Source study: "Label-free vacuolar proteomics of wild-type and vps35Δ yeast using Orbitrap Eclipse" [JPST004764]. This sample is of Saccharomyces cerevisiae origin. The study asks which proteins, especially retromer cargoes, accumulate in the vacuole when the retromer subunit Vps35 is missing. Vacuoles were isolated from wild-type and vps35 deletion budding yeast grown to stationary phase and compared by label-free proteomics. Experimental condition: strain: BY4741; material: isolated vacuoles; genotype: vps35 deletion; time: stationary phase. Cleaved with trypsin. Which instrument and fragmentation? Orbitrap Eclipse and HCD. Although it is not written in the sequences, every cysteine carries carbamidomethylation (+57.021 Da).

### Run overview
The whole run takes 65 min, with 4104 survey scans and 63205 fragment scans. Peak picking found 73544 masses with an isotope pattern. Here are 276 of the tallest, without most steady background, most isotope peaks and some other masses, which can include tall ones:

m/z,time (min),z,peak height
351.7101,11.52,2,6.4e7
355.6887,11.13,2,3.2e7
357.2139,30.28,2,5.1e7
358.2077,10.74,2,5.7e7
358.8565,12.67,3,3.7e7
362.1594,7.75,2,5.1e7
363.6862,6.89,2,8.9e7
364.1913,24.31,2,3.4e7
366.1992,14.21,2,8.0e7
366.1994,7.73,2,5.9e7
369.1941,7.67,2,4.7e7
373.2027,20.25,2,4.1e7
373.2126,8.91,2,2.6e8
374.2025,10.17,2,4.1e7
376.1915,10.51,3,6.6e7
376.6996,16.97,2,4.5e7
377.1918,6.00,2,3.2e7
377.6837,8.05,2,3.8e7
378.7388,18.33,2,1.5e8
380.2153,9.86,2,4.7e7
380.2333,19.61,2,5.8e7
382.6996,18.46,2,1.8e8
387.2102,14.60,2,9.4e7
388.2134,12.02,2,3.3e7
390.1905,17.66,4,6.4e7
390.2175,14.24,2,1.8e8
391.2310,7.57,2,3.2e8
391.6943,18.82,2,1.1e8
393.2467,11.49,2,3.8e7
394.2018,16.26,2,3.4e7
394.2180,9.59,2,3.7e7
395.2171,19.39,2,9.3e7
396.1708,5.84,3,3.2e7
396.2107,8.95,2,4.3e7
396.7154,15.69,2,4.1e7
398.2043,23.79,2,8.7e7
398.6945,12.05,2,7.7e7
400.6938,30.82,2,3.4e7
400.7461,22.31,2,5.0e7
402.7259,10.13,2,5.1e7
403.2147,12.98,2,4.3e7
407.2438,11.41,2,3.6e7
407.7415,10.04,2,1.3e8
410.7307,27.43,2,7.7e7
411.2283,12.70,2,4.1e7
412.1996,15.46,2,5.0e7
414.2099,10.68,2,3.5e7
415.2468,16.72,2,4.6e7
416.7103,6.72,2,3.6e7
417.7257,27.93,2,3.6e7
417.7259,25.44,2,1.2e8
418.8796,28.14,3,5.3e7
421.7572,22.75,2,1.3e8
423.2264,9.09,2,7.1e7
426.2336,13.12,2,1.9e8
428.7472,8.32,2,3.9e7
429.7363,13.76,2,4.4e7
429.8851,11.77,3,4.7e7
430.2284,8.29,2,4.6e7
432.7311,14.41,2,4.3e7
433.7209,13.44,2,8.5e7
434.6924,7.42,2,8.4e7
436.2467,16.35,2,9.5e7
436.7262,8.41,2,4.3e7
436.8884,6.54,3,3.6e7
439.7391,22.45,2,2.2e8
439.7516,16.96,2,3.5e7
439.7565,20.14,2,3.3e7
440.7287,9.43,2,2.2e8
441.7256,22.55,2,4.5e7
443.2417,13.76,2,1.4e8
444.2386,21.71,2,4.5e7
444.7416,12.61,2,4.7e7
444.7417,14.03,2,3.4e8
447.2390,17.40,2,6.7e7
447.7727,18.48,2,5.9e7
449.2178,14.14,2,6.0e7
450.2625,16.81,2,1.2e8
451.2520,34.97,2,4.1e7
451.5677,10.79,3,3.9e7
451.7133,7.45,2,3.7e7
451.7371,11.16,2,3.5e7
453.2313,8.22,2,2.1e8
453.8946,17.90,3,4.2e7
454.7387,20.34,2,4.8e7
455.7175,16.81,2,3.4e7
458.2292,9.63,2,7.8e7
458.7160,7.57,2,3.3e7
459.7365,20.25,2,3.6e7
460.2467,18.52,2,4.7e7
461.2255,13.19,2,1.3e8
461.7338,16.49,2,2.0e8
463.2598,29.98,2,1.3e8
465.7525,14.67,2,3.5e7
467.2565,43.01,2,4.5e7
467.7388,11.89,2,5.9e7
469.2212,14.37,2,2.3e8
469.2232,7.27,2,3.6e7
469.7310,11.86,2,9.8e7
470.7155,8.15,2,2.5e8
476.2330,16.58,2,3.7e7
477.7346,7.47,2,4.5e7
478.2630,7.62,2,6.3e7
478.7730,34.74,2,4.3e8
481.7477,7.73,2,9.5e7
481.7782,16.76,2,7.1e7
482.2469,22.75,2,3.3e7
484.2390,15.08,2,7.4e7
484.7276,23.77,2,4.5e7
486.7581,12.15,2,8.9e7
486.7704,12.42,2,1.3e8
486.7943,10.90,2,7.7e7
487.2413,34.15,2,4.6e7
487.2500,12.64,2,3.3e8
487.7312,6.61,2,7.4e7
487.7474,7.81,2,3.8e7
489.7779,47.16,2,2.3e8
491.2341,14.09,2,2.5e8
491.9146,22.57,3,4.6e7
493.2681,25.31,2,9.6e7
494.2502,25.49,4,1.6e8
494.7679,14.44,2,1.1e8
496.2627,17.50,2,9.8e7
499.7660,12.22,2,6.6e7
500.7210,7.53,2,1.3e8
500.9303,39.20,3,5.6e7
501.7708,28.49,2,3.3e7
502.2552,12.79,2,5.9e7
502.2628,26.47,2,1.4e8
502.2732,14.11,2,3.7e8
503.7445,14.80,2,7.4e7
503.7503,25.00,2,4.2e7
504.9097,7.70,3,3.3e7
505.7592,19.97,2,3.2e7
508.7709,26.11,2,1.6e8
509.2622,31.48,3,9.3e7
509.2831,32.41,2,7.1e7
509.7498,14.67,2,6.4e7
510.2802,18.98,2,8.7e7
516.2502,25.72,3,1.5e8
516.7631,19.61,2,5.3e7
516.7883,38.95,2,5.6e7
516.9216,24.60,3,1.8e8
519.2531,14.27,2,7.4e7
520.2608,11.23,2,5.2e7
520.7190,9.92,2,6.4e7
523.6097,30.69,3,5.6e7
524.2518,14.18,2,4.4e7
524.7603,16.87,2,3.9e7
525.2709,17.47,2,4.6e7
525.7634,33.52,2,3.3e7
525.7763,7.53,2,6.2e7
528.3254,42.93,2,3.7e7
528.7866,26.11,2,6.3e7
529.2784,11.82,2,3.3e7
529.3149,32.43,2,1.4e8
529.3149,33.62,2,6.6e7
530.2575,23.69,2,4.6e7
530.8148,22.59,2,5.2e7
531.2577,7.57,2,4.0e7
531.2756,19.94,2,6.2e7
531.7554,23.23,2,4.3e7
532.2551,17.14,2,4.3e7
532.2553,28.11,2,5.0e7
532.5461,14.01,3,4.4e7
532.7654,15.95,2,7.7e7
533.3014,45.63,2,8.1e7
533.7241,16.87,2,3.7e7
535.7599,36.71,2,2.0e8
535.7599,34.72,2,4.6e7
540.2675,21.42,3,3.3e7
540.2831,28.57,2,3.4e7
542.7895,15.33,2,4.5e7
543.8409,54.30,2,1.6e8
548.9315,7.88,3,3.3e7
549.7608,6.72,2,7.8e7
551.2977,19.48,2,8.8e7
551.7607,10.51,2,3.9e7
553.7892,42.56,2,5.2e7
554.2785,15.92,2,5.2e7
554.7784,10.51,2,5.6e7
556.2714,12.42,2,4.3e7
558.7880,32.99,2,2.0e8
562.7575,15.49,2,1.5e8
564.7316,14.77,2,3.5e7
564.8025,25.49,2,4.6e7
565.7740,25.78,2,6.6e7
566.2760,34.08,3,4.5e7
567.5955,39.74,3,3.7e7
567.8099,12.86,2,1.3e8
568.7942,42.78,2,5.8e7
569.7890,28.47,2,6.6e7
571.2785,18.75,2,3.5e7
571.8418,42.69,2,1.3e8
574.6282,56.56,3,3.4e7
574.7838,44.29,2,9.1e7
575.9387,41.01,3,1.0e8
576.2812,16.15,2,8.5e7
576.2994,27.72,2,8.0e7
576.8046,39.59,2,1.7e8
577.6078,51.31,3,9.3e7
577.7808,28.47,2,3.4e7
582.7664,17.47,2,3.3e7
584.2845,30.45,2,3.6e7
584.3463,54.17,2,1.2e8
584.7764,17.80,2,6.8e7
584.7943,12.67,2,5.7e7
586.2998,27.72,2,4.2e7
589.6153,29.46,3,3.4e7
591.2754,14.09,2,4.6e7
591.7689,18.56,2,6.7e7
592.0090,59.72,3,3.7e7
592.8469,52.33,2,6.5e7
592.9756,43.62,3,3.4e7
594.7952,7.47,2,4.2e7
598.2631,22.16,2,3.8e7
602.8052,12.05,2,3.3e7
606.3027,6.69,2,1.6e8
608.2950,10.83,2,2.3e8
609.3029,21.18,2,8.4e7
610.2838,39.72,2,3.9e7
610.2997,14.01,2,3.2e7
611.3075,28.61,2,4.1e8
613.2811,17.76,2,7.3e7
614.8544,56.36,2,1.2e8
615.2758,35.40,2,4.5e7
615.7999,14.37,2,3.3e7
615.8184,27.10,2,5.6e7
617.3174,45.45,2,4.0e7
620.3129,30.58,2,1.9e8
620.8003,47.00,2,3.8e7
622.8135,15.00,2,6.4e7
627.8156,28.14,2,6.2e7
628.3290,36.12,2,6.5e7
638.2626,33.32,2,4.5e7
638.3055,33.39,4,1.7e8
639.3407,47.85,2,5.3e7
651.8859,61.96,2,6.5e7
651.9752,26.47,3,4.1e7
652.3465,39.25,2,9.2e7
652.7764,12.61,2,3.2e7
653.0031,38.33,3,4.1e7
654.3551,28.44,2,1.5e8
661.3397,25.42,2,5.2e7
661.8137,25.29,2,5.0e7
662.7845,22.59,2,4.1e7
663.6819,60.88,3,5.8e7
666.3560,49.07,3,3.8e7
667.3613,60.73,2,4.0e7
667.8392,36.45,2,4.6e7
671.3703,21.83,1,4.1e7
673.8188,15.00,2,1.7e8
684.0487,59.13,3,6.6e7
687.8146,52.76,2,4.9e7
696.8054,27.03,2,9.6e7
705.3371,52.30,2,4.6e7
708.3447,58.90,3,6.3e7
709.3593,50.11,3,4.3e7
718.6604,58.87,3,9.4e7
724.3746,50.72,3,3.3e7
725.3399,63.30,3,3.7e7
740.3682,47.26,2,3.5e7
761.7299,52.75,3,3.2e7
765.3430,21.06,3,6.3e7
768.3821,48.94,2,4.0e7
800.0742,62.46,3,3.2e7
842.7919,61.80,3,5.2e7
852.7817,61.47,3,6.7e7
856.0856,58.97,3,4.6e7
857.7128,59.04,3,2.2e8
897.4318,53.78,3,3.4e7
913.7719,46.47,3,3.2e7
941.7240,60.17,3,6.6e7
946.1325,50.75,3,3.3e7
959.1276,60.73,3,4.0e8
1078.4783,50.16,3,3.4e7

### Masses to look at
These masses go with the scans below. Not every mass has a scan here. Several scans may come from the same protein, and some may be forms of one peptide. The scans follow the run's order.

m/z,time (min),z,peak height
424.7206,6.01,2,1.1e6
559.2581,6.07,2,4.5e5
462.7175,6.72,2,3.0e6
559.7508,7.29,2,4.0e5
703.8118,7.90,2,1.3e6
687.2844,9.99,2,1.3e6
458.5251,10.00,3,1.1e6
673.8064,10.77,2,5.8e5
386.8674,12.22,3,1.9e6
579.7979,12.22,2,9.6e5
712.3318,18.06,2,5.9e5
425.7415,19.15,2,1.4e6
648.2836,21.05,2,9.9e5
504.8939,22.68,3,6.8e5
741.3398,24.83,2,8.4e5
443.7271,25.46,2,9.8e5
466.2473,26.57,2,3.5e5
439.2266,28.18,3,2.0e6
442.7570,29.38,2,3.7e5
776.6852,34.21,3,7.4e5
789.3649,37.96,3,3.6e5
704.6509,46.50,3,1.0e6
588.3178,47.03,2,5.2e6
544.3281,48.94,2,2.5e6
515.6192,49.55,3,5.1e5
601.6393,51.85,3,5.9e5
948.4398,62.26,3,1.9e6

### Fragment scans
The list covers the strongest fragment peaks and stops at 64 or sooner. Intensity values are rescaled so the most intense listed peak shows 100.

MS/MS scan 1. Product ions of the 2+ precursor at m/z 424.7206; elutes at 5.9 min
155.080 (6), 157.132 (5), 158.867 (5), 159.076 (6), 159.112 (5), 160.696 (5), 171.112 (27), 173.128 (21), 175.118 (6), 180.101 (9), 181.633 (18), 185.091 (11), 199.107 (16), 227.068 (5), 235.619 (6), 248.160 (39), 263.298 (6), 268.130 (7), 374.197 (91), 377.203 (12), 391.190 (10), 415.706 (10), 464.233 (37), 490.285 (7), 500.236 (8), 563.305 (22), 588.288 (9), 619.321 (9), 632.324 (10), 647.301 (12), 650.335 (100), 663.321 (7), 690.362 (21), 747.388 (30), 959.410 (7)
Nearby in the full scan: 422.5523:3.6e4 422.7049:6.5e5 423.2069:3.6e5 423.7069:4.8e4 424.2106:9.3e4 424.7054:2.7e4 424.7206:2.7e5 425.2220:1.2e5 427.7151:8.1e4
Assignments: {"248.16": "y2 +TK", "377.20": "y3 +E", "464.23": "y4 +S", "563.31": "y5 +V", "650.34": "y6 +S", "747.39": "y7 +P", "374.20": "y7(2+)", "199.11": "b2 +TP", "632.32": "y6-H2O", "268.13": "b3-H2O", "171.11": "a2", "185.09": "int(PS)", "500.24": "int(PSVSE)"}
Top candidate: TPSVSETK
Reliability: near certain, 99%

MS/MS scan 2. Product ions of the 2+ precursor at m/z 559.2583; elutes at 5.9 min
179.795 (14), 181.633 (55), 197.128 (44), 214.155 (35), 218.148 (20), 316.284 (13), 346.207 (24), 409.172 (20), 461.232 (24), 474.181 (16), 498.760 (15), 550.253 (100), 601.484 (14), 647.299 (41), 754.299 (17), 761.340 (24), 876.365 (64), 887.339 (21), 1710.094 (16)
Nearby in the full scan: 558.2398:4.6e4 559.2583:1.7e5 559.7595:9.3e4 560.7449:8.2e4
Assignments: {"218.15": "y2 +AK", "346.21": "y4 +GA", "461.23": "y5 +D", "647.30": "y7 +GE", "761.34": "y8 +N", "876.37": "y9 +D", "754.30": "b7-H2O", "214.16": "a2", "550.25": "p-H2O(2+)"}
Top candidate: QLDNGEDGAAK
Reliability: near certain, 99%

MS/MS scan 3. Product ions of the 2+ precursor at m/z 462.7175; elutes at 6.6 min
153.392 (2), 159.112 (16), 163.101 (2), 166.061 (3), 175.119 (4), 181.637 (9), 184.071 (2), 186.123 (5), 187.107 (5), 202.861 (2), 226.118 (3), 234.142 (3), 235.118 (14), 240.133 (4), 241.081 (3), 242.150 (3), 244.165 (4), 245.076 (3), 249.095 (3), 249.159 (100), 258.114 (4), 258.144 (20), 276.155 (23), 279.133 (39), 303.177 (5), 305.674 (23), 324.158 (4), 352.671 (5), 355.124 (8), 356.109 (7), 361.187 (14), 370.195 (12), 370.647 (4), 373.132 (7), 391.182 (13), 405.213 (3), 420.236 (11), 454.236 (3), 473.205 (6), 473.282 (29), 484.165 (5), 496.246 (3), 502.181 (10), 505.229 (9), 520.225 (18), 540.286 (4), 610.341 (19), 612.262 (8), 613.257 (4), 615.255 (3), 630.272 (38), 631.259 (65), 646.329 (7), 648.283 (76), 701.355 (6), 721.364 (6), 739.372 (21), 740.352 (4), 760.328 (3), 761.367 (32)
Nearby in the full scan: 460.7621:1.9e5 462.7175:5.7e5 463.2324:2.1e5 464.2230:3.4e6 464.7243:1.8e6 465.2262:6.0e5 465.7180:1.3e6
Assignments: {"276.16": "y2 +EK", "391.18": "y3 +D", "520.23": "y4 +E", "648.28": "y5 +Q", "761.37": "y6 +I", "405.21": "b3 +YIQ", "258.14": "y2-H2O", "630.27": "y5-H2O", "631.26": "y5-NH3", "249.16": "a2", "242.15": "int(IQ)", "245.08": "int(ED)", "355.12": "int(QED-H2O)", "373.13": "int(QED)", "502.18": "int(QEDE)"}
Top candidate: YIQEDEK
Reliability: near certain, 99%

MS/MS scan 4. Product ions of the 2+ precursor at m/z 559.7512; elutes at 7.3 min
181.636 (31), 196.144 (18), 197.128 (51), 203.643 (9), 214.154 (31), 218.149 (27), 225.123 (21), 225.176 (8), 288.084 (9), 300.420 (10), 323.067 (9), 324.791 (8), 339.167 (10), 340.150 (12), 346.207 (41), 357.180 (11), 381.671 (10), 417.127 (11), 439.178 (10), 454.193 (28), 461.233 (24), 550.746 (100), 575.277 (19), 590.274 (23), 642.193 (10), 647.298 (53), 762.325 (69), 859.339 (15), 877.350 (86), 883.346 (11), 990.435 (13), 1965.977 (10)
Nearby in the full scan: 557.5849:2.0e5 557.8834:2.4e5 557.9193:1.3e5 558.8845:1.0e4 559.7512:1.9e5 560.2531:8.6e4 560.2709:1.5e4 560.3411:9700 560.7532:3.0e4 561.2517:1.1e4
Compared with scan 2, this peptide measures about 0.99 Da heavier. Shared peaks include that scan's y2, y4, y5 and y7. Shifted by that mass: scan 2's y8 to 762.33, y9 to 877.35.
Assignments: {"218.15": "y2 +AK", "346.21": "y4 +GA", "461.23": "y5 +D", "590.27": "y6 +E", "647.30": "y7 +G", "762.33": "y8 +N(deam)", "877.35": "y9 +D", "439.18": "y9(2+)", "990.44": "y10 +L", "357.18": "b3 +QLD", "859.34": "y9-H2O", "225.12": "b2-NH3", "339.17": "b3-H2O", "340.15": "b3-NH3", "454.19": "b4-H2O", "883.35": "b9-H2O", "214.15": "a2", "550.75": "p-H2O(2+)", "288.08": "int(DN(deam)G)", "417.13": "int(DN(deam)GE)"}
Top candidate: QLDN(deam)GEDGAAK
Reliability: near certain, 99%

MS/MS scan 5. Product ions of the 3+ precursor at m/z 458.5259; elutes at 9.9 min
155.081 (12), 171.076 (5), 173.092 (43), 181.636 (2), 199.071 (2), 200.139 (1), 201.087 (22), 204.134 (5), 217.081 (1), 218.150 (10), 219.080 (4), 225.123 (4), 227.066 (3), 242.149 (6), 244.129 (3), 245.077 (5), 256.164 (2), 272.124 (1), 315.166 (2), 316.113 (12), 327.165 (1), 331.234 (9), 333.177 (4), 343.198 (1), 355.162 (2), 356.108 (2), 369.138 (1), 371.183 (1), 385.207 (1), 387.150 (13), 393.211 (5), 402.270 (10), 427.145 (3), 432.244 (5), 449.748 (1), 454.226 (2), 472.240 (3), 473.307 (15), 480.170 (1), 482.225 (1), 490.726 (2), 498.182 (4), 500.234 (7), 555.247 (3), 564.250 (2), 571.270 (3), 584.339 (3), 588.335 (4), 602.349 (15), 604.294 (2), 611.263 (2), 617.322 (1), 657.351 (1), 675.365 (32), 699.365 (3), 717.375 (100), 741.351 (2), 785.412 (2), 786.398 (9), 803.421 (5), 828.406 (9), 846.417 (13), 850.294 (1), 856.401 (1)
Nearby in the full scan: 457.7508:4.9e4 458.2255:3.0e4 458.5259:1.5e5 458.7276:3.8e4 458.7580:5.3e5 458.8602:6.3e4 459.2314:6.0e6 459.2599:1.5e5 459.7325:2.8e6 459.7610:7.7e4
Assignments: {"604.29": "y5", "741.35": "y6 +H", "371.18": "y6(2+)", "564.25": "y9(2+) +EEQ", "472.24": "y4-NH3", "490.73": "y8-H2O(2+)", "555.25": "y9-H2O(2+)", "219.08": "a2"}
Top candidate: DMEEQHDDNIK
Reliability: very likely, 90%
Probable second peptide in the scan: AEDEAALAK [z=2] - b2 201.09, y2 218.15, b3 316.11, y3 331.23, y4 402.27, y5 473.31, y6 602.35, y7 717.38, y8 846.42

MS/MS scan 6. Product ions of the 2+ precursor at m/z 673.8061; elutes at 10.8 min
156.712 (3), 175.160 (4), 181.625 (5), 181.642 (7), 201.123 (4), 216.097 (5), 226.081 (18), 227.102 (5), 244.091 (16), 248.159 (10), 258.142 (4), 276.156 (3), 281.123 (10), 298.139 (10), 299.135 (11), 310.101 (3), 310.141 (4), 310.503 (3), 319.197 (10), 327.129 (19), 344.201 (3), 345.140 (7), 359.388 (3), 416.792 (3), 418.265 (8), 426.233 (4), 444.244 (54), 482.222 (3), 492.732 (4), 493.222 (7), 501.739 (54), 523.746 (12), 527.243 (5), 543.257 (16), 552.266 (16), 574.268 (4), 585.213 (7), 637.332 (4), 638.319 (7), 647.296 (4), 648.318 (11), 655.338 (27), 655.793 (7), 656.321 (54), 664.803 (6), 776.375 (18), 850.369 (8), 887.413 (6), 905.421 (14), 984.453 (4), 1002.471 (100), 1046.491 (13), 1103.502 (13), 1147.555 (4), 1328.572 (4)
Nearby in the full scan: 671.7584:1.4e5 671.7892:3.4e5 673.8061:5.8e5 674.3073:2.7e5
Assignments: {"248.16": "y2 +TK", "319.20": "y3 +A", "418.27": "y4 +V", "648.32": "y6 +DD", "776.38": "y7 +Q", "905.42": "y8 +E", "1002.47": "y9 +P", "501.74": "y9(2+)", "552.27": "y10(2+) +T", "244.09": "b2 +EN", "345.14": "b3 +T", "887.41": "y8-H2O", "984.45": "y9-H2O", "492.73": "y9-H2O(2+)", "493.22": "y9-NH3(2+)", "543.26": "y10-H2O(2+)", "226.08": "b2-H2O", "327.13": "b3-H2O", "216.10": "a2", "664.80": "p-H2O(2+)", "227.10": "int(PE)", "585.21": "int(PEQDD)"}
Top candidate: ENTPEQDDVATK
Reliability: near certain, 99%

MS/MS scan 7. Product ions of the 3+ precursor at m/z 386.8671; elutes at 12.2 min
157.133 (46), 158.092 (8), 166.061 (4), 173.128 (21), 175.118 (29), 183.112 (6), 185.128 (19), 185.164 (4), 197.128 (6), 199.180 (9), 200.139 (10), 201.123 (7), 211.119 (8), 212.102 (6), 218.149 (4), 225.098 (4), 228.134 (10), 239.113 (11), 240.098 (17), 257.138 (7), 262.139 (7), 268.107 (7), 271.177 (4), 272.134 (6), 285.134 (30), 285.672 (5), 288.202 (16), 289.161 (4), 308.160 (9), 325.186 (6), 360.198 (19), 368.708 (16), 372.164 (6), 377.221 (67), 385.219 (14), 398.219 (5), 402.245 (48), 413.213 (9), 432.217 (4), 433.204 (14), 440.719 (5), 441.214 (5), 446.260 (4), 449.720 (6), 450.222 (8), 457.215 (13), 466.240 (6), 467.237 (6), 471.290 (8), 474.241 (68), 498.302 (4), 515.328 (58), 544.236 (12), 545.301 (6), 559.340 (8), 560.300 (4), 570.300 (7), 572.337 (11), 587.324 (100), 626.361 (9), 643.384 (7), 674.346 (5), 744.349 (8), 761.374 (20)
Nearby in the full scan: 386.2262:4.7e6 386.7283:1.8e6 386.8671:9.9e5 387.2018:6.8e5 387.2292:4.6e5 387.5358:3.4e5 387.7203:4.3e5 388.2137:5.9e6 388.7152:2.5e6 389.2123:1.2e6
Assignments: {"262.14": "y2 +DK", "433.20": "y4 +GN", "674.35": "y6 +LQ", "761.37": "y7 +S", "449.72": "y8(2+) +H", "398.22": "b3 +IFH", "544.24": "y5-NH3", "272.13": "y5-H2O(2+)", "744.35": "y7-NH3", "441.21": "y8-NH3(2+)", "467.24": "b4-H2O", "440.72": "b8-NH3(2+)"}
Top candidate: IFHSLQGNDK
Reliability: very likely, 90%

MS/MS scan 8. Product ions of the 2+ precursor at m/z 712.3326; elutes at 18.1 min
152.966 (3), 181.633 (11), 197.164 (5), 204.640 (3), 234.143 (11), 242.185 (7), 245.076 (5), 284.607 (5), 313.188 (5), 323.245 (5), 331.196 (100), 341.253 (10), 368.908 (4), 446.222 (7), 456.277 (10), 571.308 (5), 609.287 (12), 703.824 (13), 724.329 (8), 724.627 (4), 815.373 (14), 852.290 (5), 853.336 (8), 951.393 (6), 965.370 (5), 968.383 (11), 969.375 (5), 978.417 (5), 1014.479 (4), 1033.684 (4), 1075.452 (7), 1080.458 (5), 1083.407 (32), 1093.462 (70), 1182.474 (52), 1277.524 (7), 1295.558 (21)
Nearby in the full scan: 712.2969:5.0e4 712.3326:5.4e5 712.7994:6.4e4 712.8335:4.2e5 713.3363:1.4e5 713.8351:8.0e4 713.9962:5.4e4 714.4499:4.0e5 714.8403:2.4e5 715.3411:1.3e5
Assignments: {"234.14": "y2 +SK", "331.20": "y3 +P", "446.22": "y4 +D", "609.29": "y5 +Y", "968.38": "y8 +DED", "1083.41": "y9 +D", "1182.47": "y10 +V", "1295.56": "y11 +L", "242.19": "b2 +KL", "341.25": "b3 +V", "456.28": "b4 +D", "571.31": "b5 +D", "815.37": "b7 +ED", "1093.46": "b9 +YD", "313.19": "y3-H2O", "323.25": "b3-H2O", "1075.45": "b9-H2O", "245.08": "int(DE)"}
Top candidate: KLVDDEDYDPSK
Reliability: near certain, 99%

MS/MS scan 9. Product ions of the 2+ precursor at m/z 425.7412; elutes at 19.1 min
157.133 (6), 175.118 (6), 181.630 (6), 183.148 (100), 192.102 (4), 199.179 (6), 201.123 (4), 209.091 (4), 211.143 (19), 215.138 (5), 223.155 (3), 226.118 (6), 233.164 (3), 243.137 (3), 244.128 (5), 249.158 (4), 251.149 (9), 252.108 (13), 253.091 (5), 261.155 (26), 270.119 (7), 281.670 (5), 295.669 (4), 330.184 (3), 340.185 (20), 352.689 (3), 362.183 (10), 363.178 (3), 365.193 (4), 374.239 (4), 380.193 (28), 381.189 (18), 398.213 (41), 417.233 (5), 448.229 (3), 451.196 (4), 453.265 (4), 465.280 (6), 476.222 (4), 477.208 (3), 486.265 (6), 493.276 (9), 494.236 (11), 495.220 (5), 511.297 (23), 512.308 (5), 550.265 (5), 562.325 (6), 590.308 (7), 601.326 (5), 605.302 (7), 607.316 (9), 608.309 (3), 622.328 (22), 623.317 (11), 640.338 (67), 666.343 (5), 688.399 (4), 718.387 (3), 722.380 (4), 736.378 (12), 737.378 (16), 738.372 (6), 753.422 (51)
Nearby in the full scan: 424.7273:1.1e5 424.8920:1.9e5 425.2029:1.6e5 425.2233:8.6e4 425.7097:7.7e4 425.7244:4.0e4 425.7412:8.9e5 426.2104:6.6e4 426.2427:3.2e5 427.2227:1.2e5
Assignments: {"261.16": "y2 +NK", "398.21": "y3 +H", "511.30": "y4 +I", "640.34": "y5 +E", "753.42": "y6 +I", "211.14": "b2 +PI", "340.19": "b3 +E", "453.27": "b4 +I", "295.67": "b5(2+) +H", "352.69": "b6(2+) +N", "244.13": "y2-NH3", "381.19": "y3-NH3", "622.33": "y5-H2O", "623.32": "y5-NH3", "183.15": "a2", "223.16": "int(IH-CO)", "251.15": "int(IH)", "252.11": "int(HN)", "362.18": "int(EIH-H2O)", "365.19": "int(IHN)", "380.19": "int(EIH)", "493.28": "int(IEIH)", "494.24": "int(EIHN)"}
Top candidate: PIEIHNK
Reliability: near certain, 99%

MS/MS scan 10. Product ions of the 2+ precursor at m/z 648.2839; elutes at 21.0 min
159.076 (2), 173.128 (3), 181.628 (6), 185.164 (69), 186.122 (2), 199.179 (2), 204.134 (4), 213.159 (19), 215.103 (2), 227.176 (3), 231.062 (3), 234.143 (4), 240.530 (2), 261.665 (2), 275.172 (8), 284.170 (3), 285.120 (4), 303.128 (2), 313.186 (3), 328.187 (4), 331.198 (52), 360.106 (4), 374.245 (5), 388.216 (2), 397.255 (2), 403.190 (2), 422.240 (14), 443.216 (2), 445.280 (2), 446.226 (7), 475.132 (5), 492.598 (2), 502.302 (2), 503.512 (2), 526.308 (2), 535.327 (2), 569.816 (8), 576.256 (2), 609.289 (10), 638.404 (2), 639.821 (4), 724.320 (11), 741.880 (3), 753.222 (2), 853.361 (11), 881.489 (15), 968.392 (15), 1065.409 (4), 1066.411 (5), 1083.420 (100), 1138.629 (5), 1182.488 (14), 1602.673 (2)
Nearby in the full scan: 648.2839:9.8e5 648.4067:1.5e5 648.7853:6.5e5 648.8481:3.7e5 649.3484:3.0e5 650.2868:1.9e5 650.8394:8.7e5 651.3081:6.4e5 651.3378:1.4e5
Compared with scan 8, this peptide measures about 128.10 Da lighter. Shared peaks include scan 8's y2, y3, y4, y5, y8, y9 and y10. Moved by the same mass: that scan's b3 to 213.16 (b2 here), b4 to 328.19 (b3 here), b5 to 443.22 (b4 here).
Assignments: {"234.14": "y2 +SK", "331.20": "y3 +P", "446.23": "y4 +D", "609.29": "y5 +Y", "724.32": "y6 +D", "853.36": "y7 +E", "968.39": "y8 +D", "1083.42": "y9 +D", "1182.49": "y10 +V", "213.16": "b2 +LV", "328.19": "b3 +D", "443.22": "b4 +D", "313.19": "y3-H2O", "1065.41": "y9-H2O", "185.16": "a2", "215.10": "int(VD)", "231.06": "int(DD)", "360.11": "int(DDE)", "475.13": "int(DDED)", "1066.41": "y9-H2O 13C"}
Top candidate: LVDDEDYDPSK
Reliability: near certain, 99%

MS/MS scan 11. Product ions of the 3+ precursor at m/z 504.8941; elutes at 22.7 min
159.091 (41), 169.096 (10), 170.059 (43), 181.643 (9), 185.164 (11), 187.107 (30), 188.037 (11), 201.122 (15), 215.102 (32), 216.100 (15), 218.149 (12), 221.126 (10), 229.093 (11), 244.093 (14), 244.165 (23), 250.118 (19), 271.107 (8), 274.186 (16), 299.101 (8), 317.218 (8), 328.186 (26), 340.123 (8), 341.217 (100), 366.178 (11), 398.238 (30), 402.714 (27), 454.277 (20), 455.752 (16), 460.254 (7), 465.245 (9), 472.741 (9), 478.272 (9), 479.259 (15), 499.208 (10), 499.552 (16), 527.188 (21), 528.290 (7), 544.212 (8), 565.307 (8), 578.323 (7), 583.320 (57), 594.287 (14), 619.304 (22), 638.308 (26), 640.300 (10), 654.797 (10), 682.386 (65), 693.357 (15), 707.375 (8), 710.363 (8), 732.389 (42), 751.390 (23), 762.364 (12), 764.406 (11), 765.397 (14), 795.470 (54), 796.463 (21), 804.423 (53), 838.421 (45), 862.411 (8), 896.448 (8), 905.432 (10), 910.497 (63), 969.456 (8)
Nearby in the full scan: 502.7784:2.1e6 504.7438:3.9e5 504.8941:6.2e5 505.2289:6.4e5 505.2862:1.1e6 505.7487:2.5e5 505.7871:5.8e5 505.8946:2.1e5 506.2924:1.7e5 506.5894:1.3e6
Assignments: {"244.17": "y2 +PK", "341.22": "y3 +P", "478.27": "y4 +H", "638.31": "y5 +C", "751.39": "y6 +I", "838.42": "y7 +S", "969.46": "y8 +M", "544.21": "b4", "654.80": "y11-H2O(2+)", "527.19": "b4-NH3", "159.09": "imm(W)"}
Top candidate: WENNMSICHPPK
Reliability: near certain, 99%

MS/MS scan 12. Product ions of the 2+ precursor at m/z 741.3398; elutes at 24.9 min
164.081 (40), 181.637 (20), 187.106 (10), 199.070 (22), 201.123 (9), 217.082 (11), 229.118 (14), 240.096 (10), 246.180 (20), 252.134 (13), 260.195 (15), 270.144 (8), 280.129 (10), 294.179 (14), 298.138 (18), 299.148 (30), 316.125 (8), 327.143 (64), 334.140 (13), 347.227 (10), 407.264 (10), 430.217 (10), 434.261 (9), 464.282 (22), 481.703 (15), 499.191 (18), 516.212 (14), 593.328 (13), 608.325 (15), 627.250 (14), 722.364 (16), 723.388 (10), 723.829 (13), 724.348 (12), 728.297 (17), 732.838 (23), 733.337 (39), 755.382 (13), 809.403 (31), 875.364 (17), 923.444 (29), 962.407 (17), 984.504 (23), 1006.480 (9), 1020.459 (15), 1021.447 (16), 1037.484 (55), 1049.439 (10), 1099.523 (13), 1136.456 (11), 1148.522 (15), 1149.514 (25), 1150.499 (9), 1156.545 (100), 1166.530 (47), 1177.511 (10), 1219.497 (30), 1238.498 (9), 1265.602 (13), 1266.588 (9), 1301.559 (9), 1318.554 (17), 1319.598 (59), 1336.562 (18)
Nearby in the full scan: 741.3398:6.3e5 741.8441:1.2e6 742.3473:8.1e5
Assignments: {"260.20": "y2 +IK", "407.26": "y3 +F", "464.28": "y4 +G", "593.33": "y5 +E", "722.36": "y6 +E", "809.40": "y7 +S", "923.44": "y8 +N", "1037.48": "y9 +N", "1166.53": "y10 +E", "1265.60": "y11 +V", "217.08": "b2 +ES", "1020.46": "y9-NH3", "1148.52": "y10-H2O", "1149.51": "y10-NH3", "199.07": "b2-H2O", "298.14": "b3-H2O", "316.13": "int(NNS)", "334.14": "int(EGF)"}
Top candidate: ESVENNSEEGFIK
Reliability: near certain, 99%

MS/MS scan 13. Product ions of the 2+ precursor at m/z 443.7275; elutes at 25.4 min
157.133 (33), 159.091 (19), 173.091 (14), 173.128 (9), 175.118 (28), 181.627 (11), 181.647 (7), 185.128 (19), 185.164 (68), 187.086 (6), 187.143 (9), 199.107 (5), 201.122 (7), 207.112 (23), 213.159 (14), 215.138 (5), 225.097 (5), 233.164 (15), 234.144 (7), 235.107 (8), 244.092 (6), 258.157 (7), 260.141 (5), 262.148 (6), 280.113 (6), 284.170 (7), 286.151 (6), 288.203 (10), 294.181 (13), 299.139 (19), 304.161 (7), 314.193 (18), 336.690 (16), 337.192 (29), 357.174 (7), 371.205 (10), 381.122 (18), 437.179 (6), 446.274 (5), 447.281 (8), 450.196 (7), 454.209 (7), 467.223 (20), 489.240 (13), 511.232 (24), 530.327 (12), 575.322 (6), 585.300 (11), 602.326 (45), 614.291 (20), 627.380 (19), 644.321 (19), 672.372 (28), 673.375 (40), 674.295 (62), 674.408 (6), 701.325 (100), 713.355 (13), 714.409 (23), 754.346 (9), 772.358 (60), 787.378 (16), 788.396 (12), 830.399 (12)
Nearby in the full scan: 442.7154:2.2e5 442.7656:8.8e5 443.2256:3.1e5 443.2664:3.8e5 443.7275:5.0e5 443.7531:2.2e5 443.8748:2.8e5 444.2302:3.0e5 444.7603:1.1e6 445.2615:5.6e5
Assignments: {"294.18": "y2 +FK", "454.21": "y3 +C", "511.23": "y4 +G", "674.30": "y5 +Y", "787.38": "y6 +L", "213.16": "b2 +VL", "437.18": "y3-NH3", "185.16": "a2"}
Top candidate: VLYGCFK
Reliability: very likely, 90%
Probable second peptide in the scan: TASPLELR [z=2] - b2 173.09, y1 175.12, y2 288.20, b4 357.17, y4 530.33, y5 627.38, y6 714.41

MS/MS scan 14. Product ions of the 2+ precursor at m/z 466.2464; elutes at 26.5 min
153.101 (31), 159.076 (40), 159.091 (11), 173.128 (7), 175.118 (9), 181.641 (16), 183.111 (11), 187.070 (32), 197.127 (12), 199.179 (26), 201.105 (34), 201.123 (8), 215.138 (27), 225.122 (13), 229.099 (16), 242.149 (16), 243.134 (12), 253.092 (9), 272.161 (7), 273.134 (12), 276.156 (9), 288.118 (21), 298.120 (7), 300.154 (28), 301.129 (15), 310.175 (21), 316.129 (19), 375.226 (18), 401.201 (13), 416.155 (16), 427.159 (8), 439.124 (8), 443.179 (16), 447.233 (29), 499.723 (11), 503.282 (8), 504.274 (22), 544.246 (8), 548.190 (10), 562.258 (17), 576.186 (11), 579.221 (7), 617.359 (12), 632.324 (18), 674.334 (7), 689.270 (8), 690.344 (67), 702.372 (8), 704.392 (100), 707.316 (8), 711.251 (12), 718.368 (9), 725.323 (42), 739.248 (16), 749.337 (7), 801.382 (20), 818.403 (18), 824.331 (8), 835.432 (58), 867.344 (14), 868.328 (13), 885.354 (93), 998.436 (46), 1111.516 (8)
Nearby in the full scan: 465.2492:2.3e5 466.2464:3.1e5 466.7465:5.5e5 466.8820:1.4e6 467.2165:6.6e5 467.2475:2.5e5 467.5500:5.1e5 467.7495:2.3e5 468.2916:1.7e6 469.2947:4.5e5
Assignments: {"276.16": "y2 +EK", "375.23": "y3 +V", "504.27": "y4 +E", "690.34": "y5 +W", "818.40": "y6 +Q", "242.15": "b2 +LQ", "801.38": "y6-NH3", "225.12": "b2-NH3", "159.09": "imm(W)"}
Top candidate: LQWEVEK
Reliability: near certain, 98%

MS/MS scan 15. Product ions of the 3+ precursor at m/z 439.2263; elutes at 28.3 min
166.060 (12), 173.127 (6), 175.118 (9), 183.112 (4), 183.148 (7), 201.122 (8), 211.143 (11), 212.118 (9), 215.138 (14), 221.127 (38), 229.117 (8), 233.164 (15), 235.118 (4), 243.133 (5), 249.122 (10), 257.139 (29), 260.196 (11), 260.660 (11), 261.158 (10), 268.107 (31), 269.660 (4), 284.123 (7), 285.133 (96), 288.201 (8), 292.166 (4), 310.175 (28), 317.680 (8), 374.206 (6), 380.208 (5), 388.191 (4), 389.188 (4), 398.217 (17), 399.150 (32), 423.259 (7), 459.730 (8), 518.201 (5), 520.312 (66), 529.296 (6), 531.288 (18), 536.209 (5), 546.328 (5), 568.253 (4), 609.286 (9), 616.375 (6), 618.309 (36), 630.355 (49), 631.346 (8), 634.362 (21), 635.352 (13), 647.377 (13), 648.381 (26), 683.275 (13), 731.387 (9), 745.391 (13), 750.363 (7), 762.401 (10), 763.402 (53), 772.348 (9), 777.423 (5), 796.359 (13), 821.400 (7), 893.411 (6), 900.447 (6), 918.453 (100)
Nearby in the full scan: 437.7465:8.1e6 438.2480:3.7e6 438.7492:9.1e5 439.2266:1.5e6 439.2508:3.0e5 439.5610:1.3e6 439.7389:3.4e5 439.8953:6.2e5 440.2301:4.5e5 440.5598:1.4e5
Assignments: {"310.18": "y2 +YK", "423.26": "y3 +L", "520.31": "y4 +P", "260.66": "y4(2+)", "750.36": "y6 +DD", "821.40": "y7 +A", "918.45": "y8 +P", "459.73": "y8(2+)", "261.16": "b2 +IF", "398.22": "b3 +H", "796.36": "b7", "893.41": "b8 +P", "292.17": "y2-H2O", "618.31": "y5-NH3", "900.45": "y8-H2O", "380.21": "b3-H2O", "233.16": "a2", "284.12": "int(PAD)", "374.21": "int(PLY)", "399.15": "int(PADD)", "609.29": "int(PADDPL)"}
Top candidate: IFHPADDPLYK
Reliability: near certain, 99%

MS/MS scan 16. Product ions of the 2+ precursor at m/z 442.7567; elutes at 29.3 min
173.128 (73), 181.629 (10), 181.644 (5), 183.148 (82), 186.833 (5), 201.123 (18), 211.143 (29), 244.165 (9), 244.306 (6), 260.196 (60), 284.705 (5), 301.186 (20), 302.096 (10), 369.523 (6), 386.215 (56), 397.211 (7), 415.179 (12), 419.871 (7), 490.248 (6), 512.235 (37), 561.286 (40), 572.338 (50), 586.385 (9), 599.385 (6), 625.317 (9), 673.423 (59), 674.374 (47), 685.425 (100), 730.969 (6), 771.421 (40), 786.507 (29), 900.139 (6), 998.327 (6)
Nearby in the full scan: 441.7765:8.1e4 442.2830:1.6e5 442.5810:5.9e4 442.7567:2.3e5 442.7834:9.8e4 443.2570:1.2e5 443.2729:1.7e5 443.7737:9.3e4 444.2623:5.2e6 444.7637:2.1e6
Assignments: {"260.20": "y2 +IK", "490.25": "y4 +DD", "561.29": "y5 +A", "674.37": "y6 +L", "771.42": "y7 +P", "386.22": "y7(2+)", "211.14": "b2 +LP", "625.32": "b6", "183.15": "a2", "302.10": "int(ADD)", "415.18": "int(LADD)", "512.24": "int(PLADD)"}
Top candidate: LPLADDIK
Reliability: near certain, 99%

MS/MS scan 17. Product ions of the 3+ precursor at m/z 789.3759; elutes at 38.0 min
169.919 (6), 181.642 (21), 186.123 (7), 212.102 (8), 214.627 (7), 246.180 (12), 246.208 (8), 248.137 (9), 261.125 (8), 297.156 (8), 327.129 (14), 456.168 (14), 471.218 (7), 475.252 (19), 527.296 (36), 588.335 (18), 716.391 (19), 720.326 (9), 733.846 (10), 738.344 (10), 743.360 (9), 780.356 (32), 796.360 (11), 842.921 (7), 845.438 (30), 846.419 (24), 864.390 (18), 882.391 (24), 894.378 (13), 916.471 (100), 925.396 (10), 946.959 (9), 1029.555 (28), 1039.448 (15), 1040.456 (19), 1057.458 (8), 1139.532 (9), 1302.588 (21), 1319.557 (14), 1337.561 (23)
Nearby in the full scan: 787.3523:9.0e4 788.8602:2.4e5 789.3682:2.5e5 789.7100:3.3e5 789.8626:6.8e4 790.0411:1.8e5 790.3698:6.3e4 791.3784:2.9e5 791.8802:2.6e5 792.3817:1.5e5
Assignments: {"246.18": "y2 +VK", "475.25": "y4 +ND", "588.34": "y5 +I", "716.39": "y6 +Q", "845.44": "y7 +E", "916.47": "y8 +A", "1029.56": "y9 +I", "738.34": "b6", "882.39": "b8 +GS", "1337.56": "b12", "297.16": "b3-H2O", "720.33": "b6-H2O", "864.39": "b8-H2O", "1319.56": "b12-H2O", "186.12": "int(GK)", "212.10": "int(PN)", "327.13": "int(PND)", "456.17": "int(PNDE)", "471.22": "int(QIND)"}
Top candidate: EGKPYYGSPNDEIAEQINDVK
Reliability: very likely, 90%

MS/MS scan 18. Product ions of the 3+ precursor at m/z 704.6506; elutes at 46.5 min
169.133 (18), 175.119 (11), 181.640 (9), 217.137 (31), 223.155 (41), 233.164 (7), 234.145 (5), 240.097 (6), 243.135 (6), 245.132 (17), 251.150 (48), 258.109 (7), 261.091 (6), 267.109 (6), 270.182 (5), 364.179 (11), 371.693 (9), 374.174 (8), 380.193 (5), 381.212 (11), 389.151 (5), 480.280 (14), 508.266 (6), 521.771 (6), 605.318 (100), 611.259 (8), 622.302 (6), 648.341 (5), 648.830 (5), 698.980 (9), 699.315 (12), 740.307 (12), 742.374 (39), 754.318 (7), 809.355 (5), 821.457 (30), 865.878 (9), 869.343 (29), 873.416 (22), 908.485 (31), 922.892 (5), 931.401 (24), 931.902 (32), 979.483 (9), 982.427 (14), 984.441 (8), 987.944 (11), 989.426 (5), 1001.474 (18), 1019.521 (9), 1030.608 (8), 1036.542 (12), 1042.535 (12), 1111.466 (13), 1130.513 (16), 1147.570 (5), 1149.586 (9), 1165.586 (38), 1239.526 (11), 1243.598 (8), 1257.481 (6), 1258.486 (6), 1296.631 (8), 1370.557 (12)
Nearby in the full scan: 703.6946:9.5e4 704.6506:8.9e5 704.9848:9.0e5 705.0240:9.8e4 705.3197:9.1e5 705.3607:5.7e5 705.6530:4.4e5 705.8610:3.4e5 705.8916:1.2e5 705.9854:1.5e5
Assignments: {"175.12": "y1 +R", "508.27": "y3 +WF", "605.32": "y4 +P", "742.37": "y5 +H", "371.69": "y5(2+)", "873.42": "y6 +M", "1001.47": "y7 +Q", "1130.51": "y8 +E", "1243.60": "y9 +L", "622.30": "y9(2+)", "865.88": "y13(2+)", "931.40": "y14(2+) +M", "987.94": "y15(2+) +L", "251.15": "b2 +HL", "611.26": "b5 +MND", "740.31": "b6 +E", "869.34": "b7 +E", "982.43": "b8 +L", "1111.47": "b9 +E", "1239.53": "b10 +Q", "1370.56": "b11 +M", "754.32": "b12(2+) +H", "984.44": "y7-NH3", "922.89": "y14-NH3(2+)", "364.18": "b3-H2O", "223.16": "a2", "698.98": "p-NH3(3+)", "240.10": "int(EQ-H2O)", "243.14": "int(EL)", "258.11": "int(EQ)", "389.15": "int(EQM)", "699.32": "p-NH3(3+) 13C", "931.90": "y14(2+) 13C"}
Top candidate: HLMNDEELEQMHPWFR
Reliability: near certain, 99%
Probable second peptide in the scan: IMEQSPMIVFSK [z=2] - y2 234.15, b2 245.13, b3 374.17, y3 381.21, y4 480.28, y7 821.46, y8 908.49, y9 1036.54, y10 1165.59, y11 1296.63

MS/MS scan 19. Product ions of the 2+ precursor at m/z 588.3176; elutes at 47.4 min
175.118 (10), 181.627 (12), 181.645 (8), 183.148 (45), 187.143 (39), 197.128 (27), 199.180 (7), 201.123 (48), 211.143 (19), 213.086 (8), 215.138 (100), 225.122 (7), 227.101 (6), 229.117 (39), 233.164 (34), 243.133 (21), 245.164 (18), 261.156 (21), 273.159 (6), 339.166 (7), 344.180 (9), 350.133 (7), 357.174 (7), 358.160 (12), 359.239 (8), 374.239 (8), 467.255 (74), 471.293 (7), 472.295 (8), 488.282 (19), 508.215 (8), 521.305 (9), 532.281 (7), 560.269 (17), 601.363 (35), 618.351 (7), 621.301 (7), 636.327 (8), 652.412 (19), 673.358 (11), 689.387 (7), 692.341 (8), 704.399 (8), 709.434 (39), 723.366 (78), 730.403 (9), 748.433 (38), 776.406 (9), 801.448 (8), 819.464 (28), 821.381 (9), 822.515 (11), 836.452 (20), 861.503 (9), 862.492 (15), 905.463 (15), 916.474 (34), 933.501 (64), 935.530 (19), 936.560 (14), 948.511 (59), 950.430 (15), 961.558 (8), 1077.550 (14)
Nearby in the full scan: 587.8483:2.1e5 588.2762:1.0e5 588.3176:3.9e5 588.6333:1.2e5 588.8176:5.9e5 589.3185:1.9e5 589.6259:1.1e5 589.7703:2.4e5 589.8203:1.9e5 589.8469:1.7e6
Assignments: {"261.16": "y2 +NK", "374.24": "y3 +I", "521.31": "y4 +F", "636.33": "y5 +D", "723.37": "y6 +S", "836.45": "y7 +I", "933.50": "y8 +P", "467.26": "y8(2+)", "243.13": "b2 +EI", "916.47": "y8-NH3", "225.12": "b2-H2O", "215.14": "a2", "350.13": "int(SDF)", "560.27": "int(PISDF)", "673.36": "int(PISDFI)"}
Top candidate: EIPISDFINK
Reliability: near certain, 99%
Probable second peptide in the scan: VEEAFLEALR [z=2] - y1 175.12, b2 229.12, b3 358.16, y3 359.24, y4 488.28, y5 601.36, y6 748.43, y7 819.46, y8 948.51, y9 1077.55

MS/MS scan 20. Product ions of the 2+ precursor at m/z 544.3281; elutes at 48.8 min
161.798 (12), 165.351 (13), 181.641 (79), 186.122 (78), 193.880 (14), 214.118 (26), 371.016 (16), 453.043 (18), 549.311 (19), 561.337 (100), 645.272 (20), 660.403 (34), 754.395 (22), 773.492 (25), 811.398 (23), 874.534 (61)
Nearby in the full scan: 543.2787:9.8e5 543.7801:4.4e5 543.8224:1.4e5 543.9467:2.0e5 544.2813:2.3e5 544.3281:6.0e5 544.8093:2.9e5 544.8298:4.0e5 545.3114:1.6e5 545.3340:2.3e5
Assignments: {"561.34": "y5", "660.40": "y6 +V", "773.49": "y7 +I", "874.53": "y8 +T", "214.12": "b2 +NV", "186.12": "a2"}
Top candidate: NVTIVPGLFK
Reliability: very likely, 90%

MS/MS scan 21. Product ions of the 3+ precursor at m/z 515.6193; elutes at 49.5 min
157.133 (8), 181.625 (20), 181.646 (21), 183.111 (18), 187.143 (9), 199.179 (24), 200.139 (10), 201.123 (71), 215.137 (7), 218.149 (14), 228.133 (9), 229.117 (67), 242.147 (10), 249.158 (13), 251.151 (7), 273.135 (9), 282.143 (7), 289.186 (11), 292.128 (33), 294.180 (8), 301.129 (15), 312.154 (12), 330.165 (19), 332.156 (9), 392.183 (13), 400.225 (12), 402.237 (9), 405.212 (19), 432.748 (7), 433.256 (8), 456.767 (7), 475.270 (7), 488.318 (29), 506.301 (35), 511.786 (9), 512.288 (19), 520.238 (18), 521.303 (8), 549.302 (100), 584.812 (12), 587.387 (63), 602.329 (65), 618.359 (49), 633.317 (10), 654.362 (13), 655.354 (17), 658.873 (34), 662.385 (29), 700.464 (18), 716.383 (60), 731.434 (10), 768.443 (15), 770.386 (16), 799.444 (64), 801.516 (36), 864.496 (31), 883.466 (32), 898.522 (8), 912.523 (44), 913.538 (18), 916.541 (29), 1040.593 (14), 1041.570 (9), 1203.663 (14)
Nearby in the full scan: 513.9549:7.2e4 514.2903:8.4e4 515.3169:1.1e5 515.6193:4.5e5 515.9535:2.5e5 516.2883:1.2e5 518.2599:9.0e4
Assignments: {"218.15": "y2 +AK", "289.19": "y3 +A", "549.30": "y5 +PY", "662.39": "y6 +I", "799.44": "y7 +H", "400.23": "y7(2+)", "912.52": "y8 +I", "456.77": "y8(2+)", "1040.59": "y9 +Q", "1203.66": "y10 +Y", "602.33": "y10(2+)", "658.87": "y11(2+) +I", "716.38": "y12(2+) +D", "229.12": "b2 +ID", "633.32": "b5 +IYQ", "883.47": "b7 +IH", "200.14": "y2-H2O", "512.29": "y9-NH3(2+)", "655.35": "b11-H2O(2+)", "201.12": "a2", "242.15": "int(QI)", "251.15": "int(IH)", "292.13": "int(YQ)", "392.18": "int(DIY)", "405.21": "int(IYQ)", "520.24": "int(DIYQ)"}
Top candidate: IDIYQIHIPYAAK
Reliability: near certain, 99%
Probable second peptide in the scan: IDTIVSILR [z=2] - b3 330.17, y4 488.32, y5 587.39, y6 700.46, y7 801.52, y8 916.54

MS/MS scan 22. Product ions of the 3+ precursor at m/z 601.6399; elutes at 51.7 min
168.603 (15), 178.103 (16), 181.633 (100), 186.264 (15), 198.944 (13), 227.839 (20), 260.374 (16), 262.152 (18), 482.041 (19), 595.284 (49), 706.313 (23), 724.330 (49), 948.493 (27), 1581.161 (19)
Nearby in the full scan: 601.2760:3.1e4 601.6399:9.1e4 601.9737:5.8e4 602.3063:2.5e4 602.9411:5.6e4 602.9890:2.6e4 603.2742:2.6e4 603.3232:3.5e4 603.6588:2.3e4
Assignments: {"262.15": "y2 +SR", "595.28": "y5 +GFE", "724.33": "y6 +E", "706.31": "y6-H2O", "948.49": "b8-H2O"}
Top candidate: EFLPHITQLEGFESR
Reliability: toss-up, 60%

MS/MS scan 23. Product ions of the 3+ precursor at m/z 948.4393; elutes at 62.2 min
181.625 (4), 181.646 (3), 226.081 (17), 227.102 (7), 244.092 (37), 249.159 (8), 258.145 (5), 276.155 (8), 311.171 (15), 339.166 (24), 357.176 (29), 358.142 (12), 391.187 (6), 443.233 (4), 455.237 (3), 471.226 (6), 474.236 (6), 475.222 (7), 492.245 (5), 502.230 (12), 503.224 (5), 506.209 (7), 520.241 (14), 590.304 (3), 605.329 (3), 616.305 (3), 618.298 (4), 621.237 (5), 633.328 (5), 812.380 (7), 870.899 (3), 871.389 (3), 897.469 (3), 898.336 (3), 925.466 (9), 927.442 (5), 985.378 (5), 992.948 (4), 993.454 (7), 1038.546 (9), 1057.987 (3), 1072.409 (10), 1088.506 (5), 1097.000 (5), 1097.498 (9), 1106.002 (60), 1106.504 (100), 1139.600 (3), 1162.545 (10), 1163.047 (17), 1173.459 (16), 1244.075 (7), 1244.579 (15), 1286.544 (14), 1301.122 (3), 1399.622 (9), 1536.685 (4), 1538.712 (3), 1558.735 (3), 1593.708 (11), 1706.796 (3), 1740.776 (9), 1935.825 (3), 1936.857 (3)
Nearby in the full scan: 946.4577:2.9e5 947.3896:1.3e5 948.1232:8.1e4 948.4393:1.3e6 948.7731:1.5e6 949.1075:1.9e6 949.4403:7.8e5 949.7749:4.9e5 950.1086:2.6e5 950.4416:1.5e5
Assignments: {"276.16": "y2 +EK", "391.19": "y3 +D", "506.21": "y4 +D", "621.24": "y5 +D", "898.34": "y7 +NY", "985.38": "y8 +S", "1072.41": "y9 +S", "1173.46": "y10 +T", "1286.54": "y11 +L", "1399.62": "y12 +L", "1536.69": "y13 +H", "1593.71": "y14 +G", "1740.78": "y15 +F", "870.90": "y15(2+)", "927.44": "y16(2+) +I", "992.95": "y17(2+) +M", "1106.00": "y19(2+) +PE", "1162.55": "y20(2+) +I", "1244.08": "y21(2+) +Y", "244.09": "b2 +EN", "357.18": "b3 +I", "520.24": "b4 +Y", "633.33": "b5 +I", "258.15": "y2-H2O", "1097.00": "y19-H2O(2+)", "1097.50": "y19-NH3(2+)", "226.08": "b2-H2O", "339.17": "b3-H2O", "502.23": "b4-H2O", "616.31": "b5-NH3", "492.25": "a4", "605.33": "a5", "227.10": "int(PE)", "358.14": "int(PEM)", "471.23": "int(IPEM)", "618.30": "int(PEMIF)", "993.45": "y17(2+) 13C", "1106.50": "y19(2+) 13C", "1163.05": "y20(2+) 13C", "1244.58": "y21(2+) 13C"}
Top candidate: ENIYIPEMIFGHLLTSSNYDDDEK
Reliability: near certain, 99%

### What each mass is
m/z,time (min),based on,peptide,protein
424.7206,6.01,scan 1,TPSVSETK,TOP2
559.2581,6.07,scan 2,QLDNGEDGAAK,TOP2
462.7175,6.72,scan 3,YIQEDEK,TOP2
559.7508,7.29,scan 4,QLDN(deam)GEDGAAK,TOP2
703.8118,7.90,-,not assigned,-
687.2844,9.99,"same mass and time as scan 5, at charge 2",DMEEQHDDNIK,TOP2
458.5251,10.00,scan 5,DMEEQHDDNIK,TOP2
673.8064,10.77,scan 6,ENTPEQDDVATK,TOP2
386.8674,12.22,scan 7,IFHSLQGNDK,TOP2
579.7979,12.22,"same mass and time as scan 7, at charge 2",IFHSLQGNDK,TOP2
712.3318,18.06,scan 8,KLVDDEDYDPSK,TOP2
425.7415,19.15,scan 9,PIEIHNK,TOP2
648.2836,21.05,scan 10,LVDDEDYDPSK,TOP2
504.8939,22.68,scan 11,WENNMSICHPPK,TOP2
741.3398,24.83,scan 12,ESVENNSEEGFIK,TPO5
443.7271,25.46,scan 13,VLYGCFK,TOP2
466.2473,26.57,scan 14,LQWEVEK,TOP2
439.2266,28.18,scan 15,IFHPADDPLYK,TOP2
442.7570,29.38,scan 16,LPLADDIK,TPO5
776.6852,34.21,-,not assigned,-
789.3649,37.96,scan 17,EGKPYYGSPNDEIAEQINDVK,TOP2
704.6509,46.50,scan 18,HLMNDEELEQMHPWFR,TOP2
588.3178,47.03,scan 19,EIPISDFINK,TOP2
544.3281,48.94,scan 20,NVTIVPGLFK,TOP2
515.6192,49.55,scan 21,IDIYQIHIPYAAK,RPB2
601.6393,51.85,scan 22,EFLPHITQLEGFESR (uncertain),"RPB2, if the peptide is right"
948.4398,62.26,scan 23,ENIYIPEMIFGHLLTSSNYDDDEK,TOP2

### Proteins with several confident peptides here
- Scans 1, 2, 3, 4, 5, 6, 7, 8, 9, 10, 11, 13, 14, 15, 17, 18, 19, 20 and 23: 18 peptides of DNA topoisomerase 2 (TOP2, P06786). These scans cover residues 53-62, 105-135, 173-184, 263-273, 626-635, 669-678, 706-712, 794-811, 855-870, 932-942, 1016-1022, 1063-1083, 1195-1206, 1250-1257 and 1312-1323 of its 1428 residues.
- Scans 12 and 16: 2 peptides of Polyamine transporter TPO5 (TPO5, P36029). These scans cover residues 525-532 and 563-575 of its 618 residues.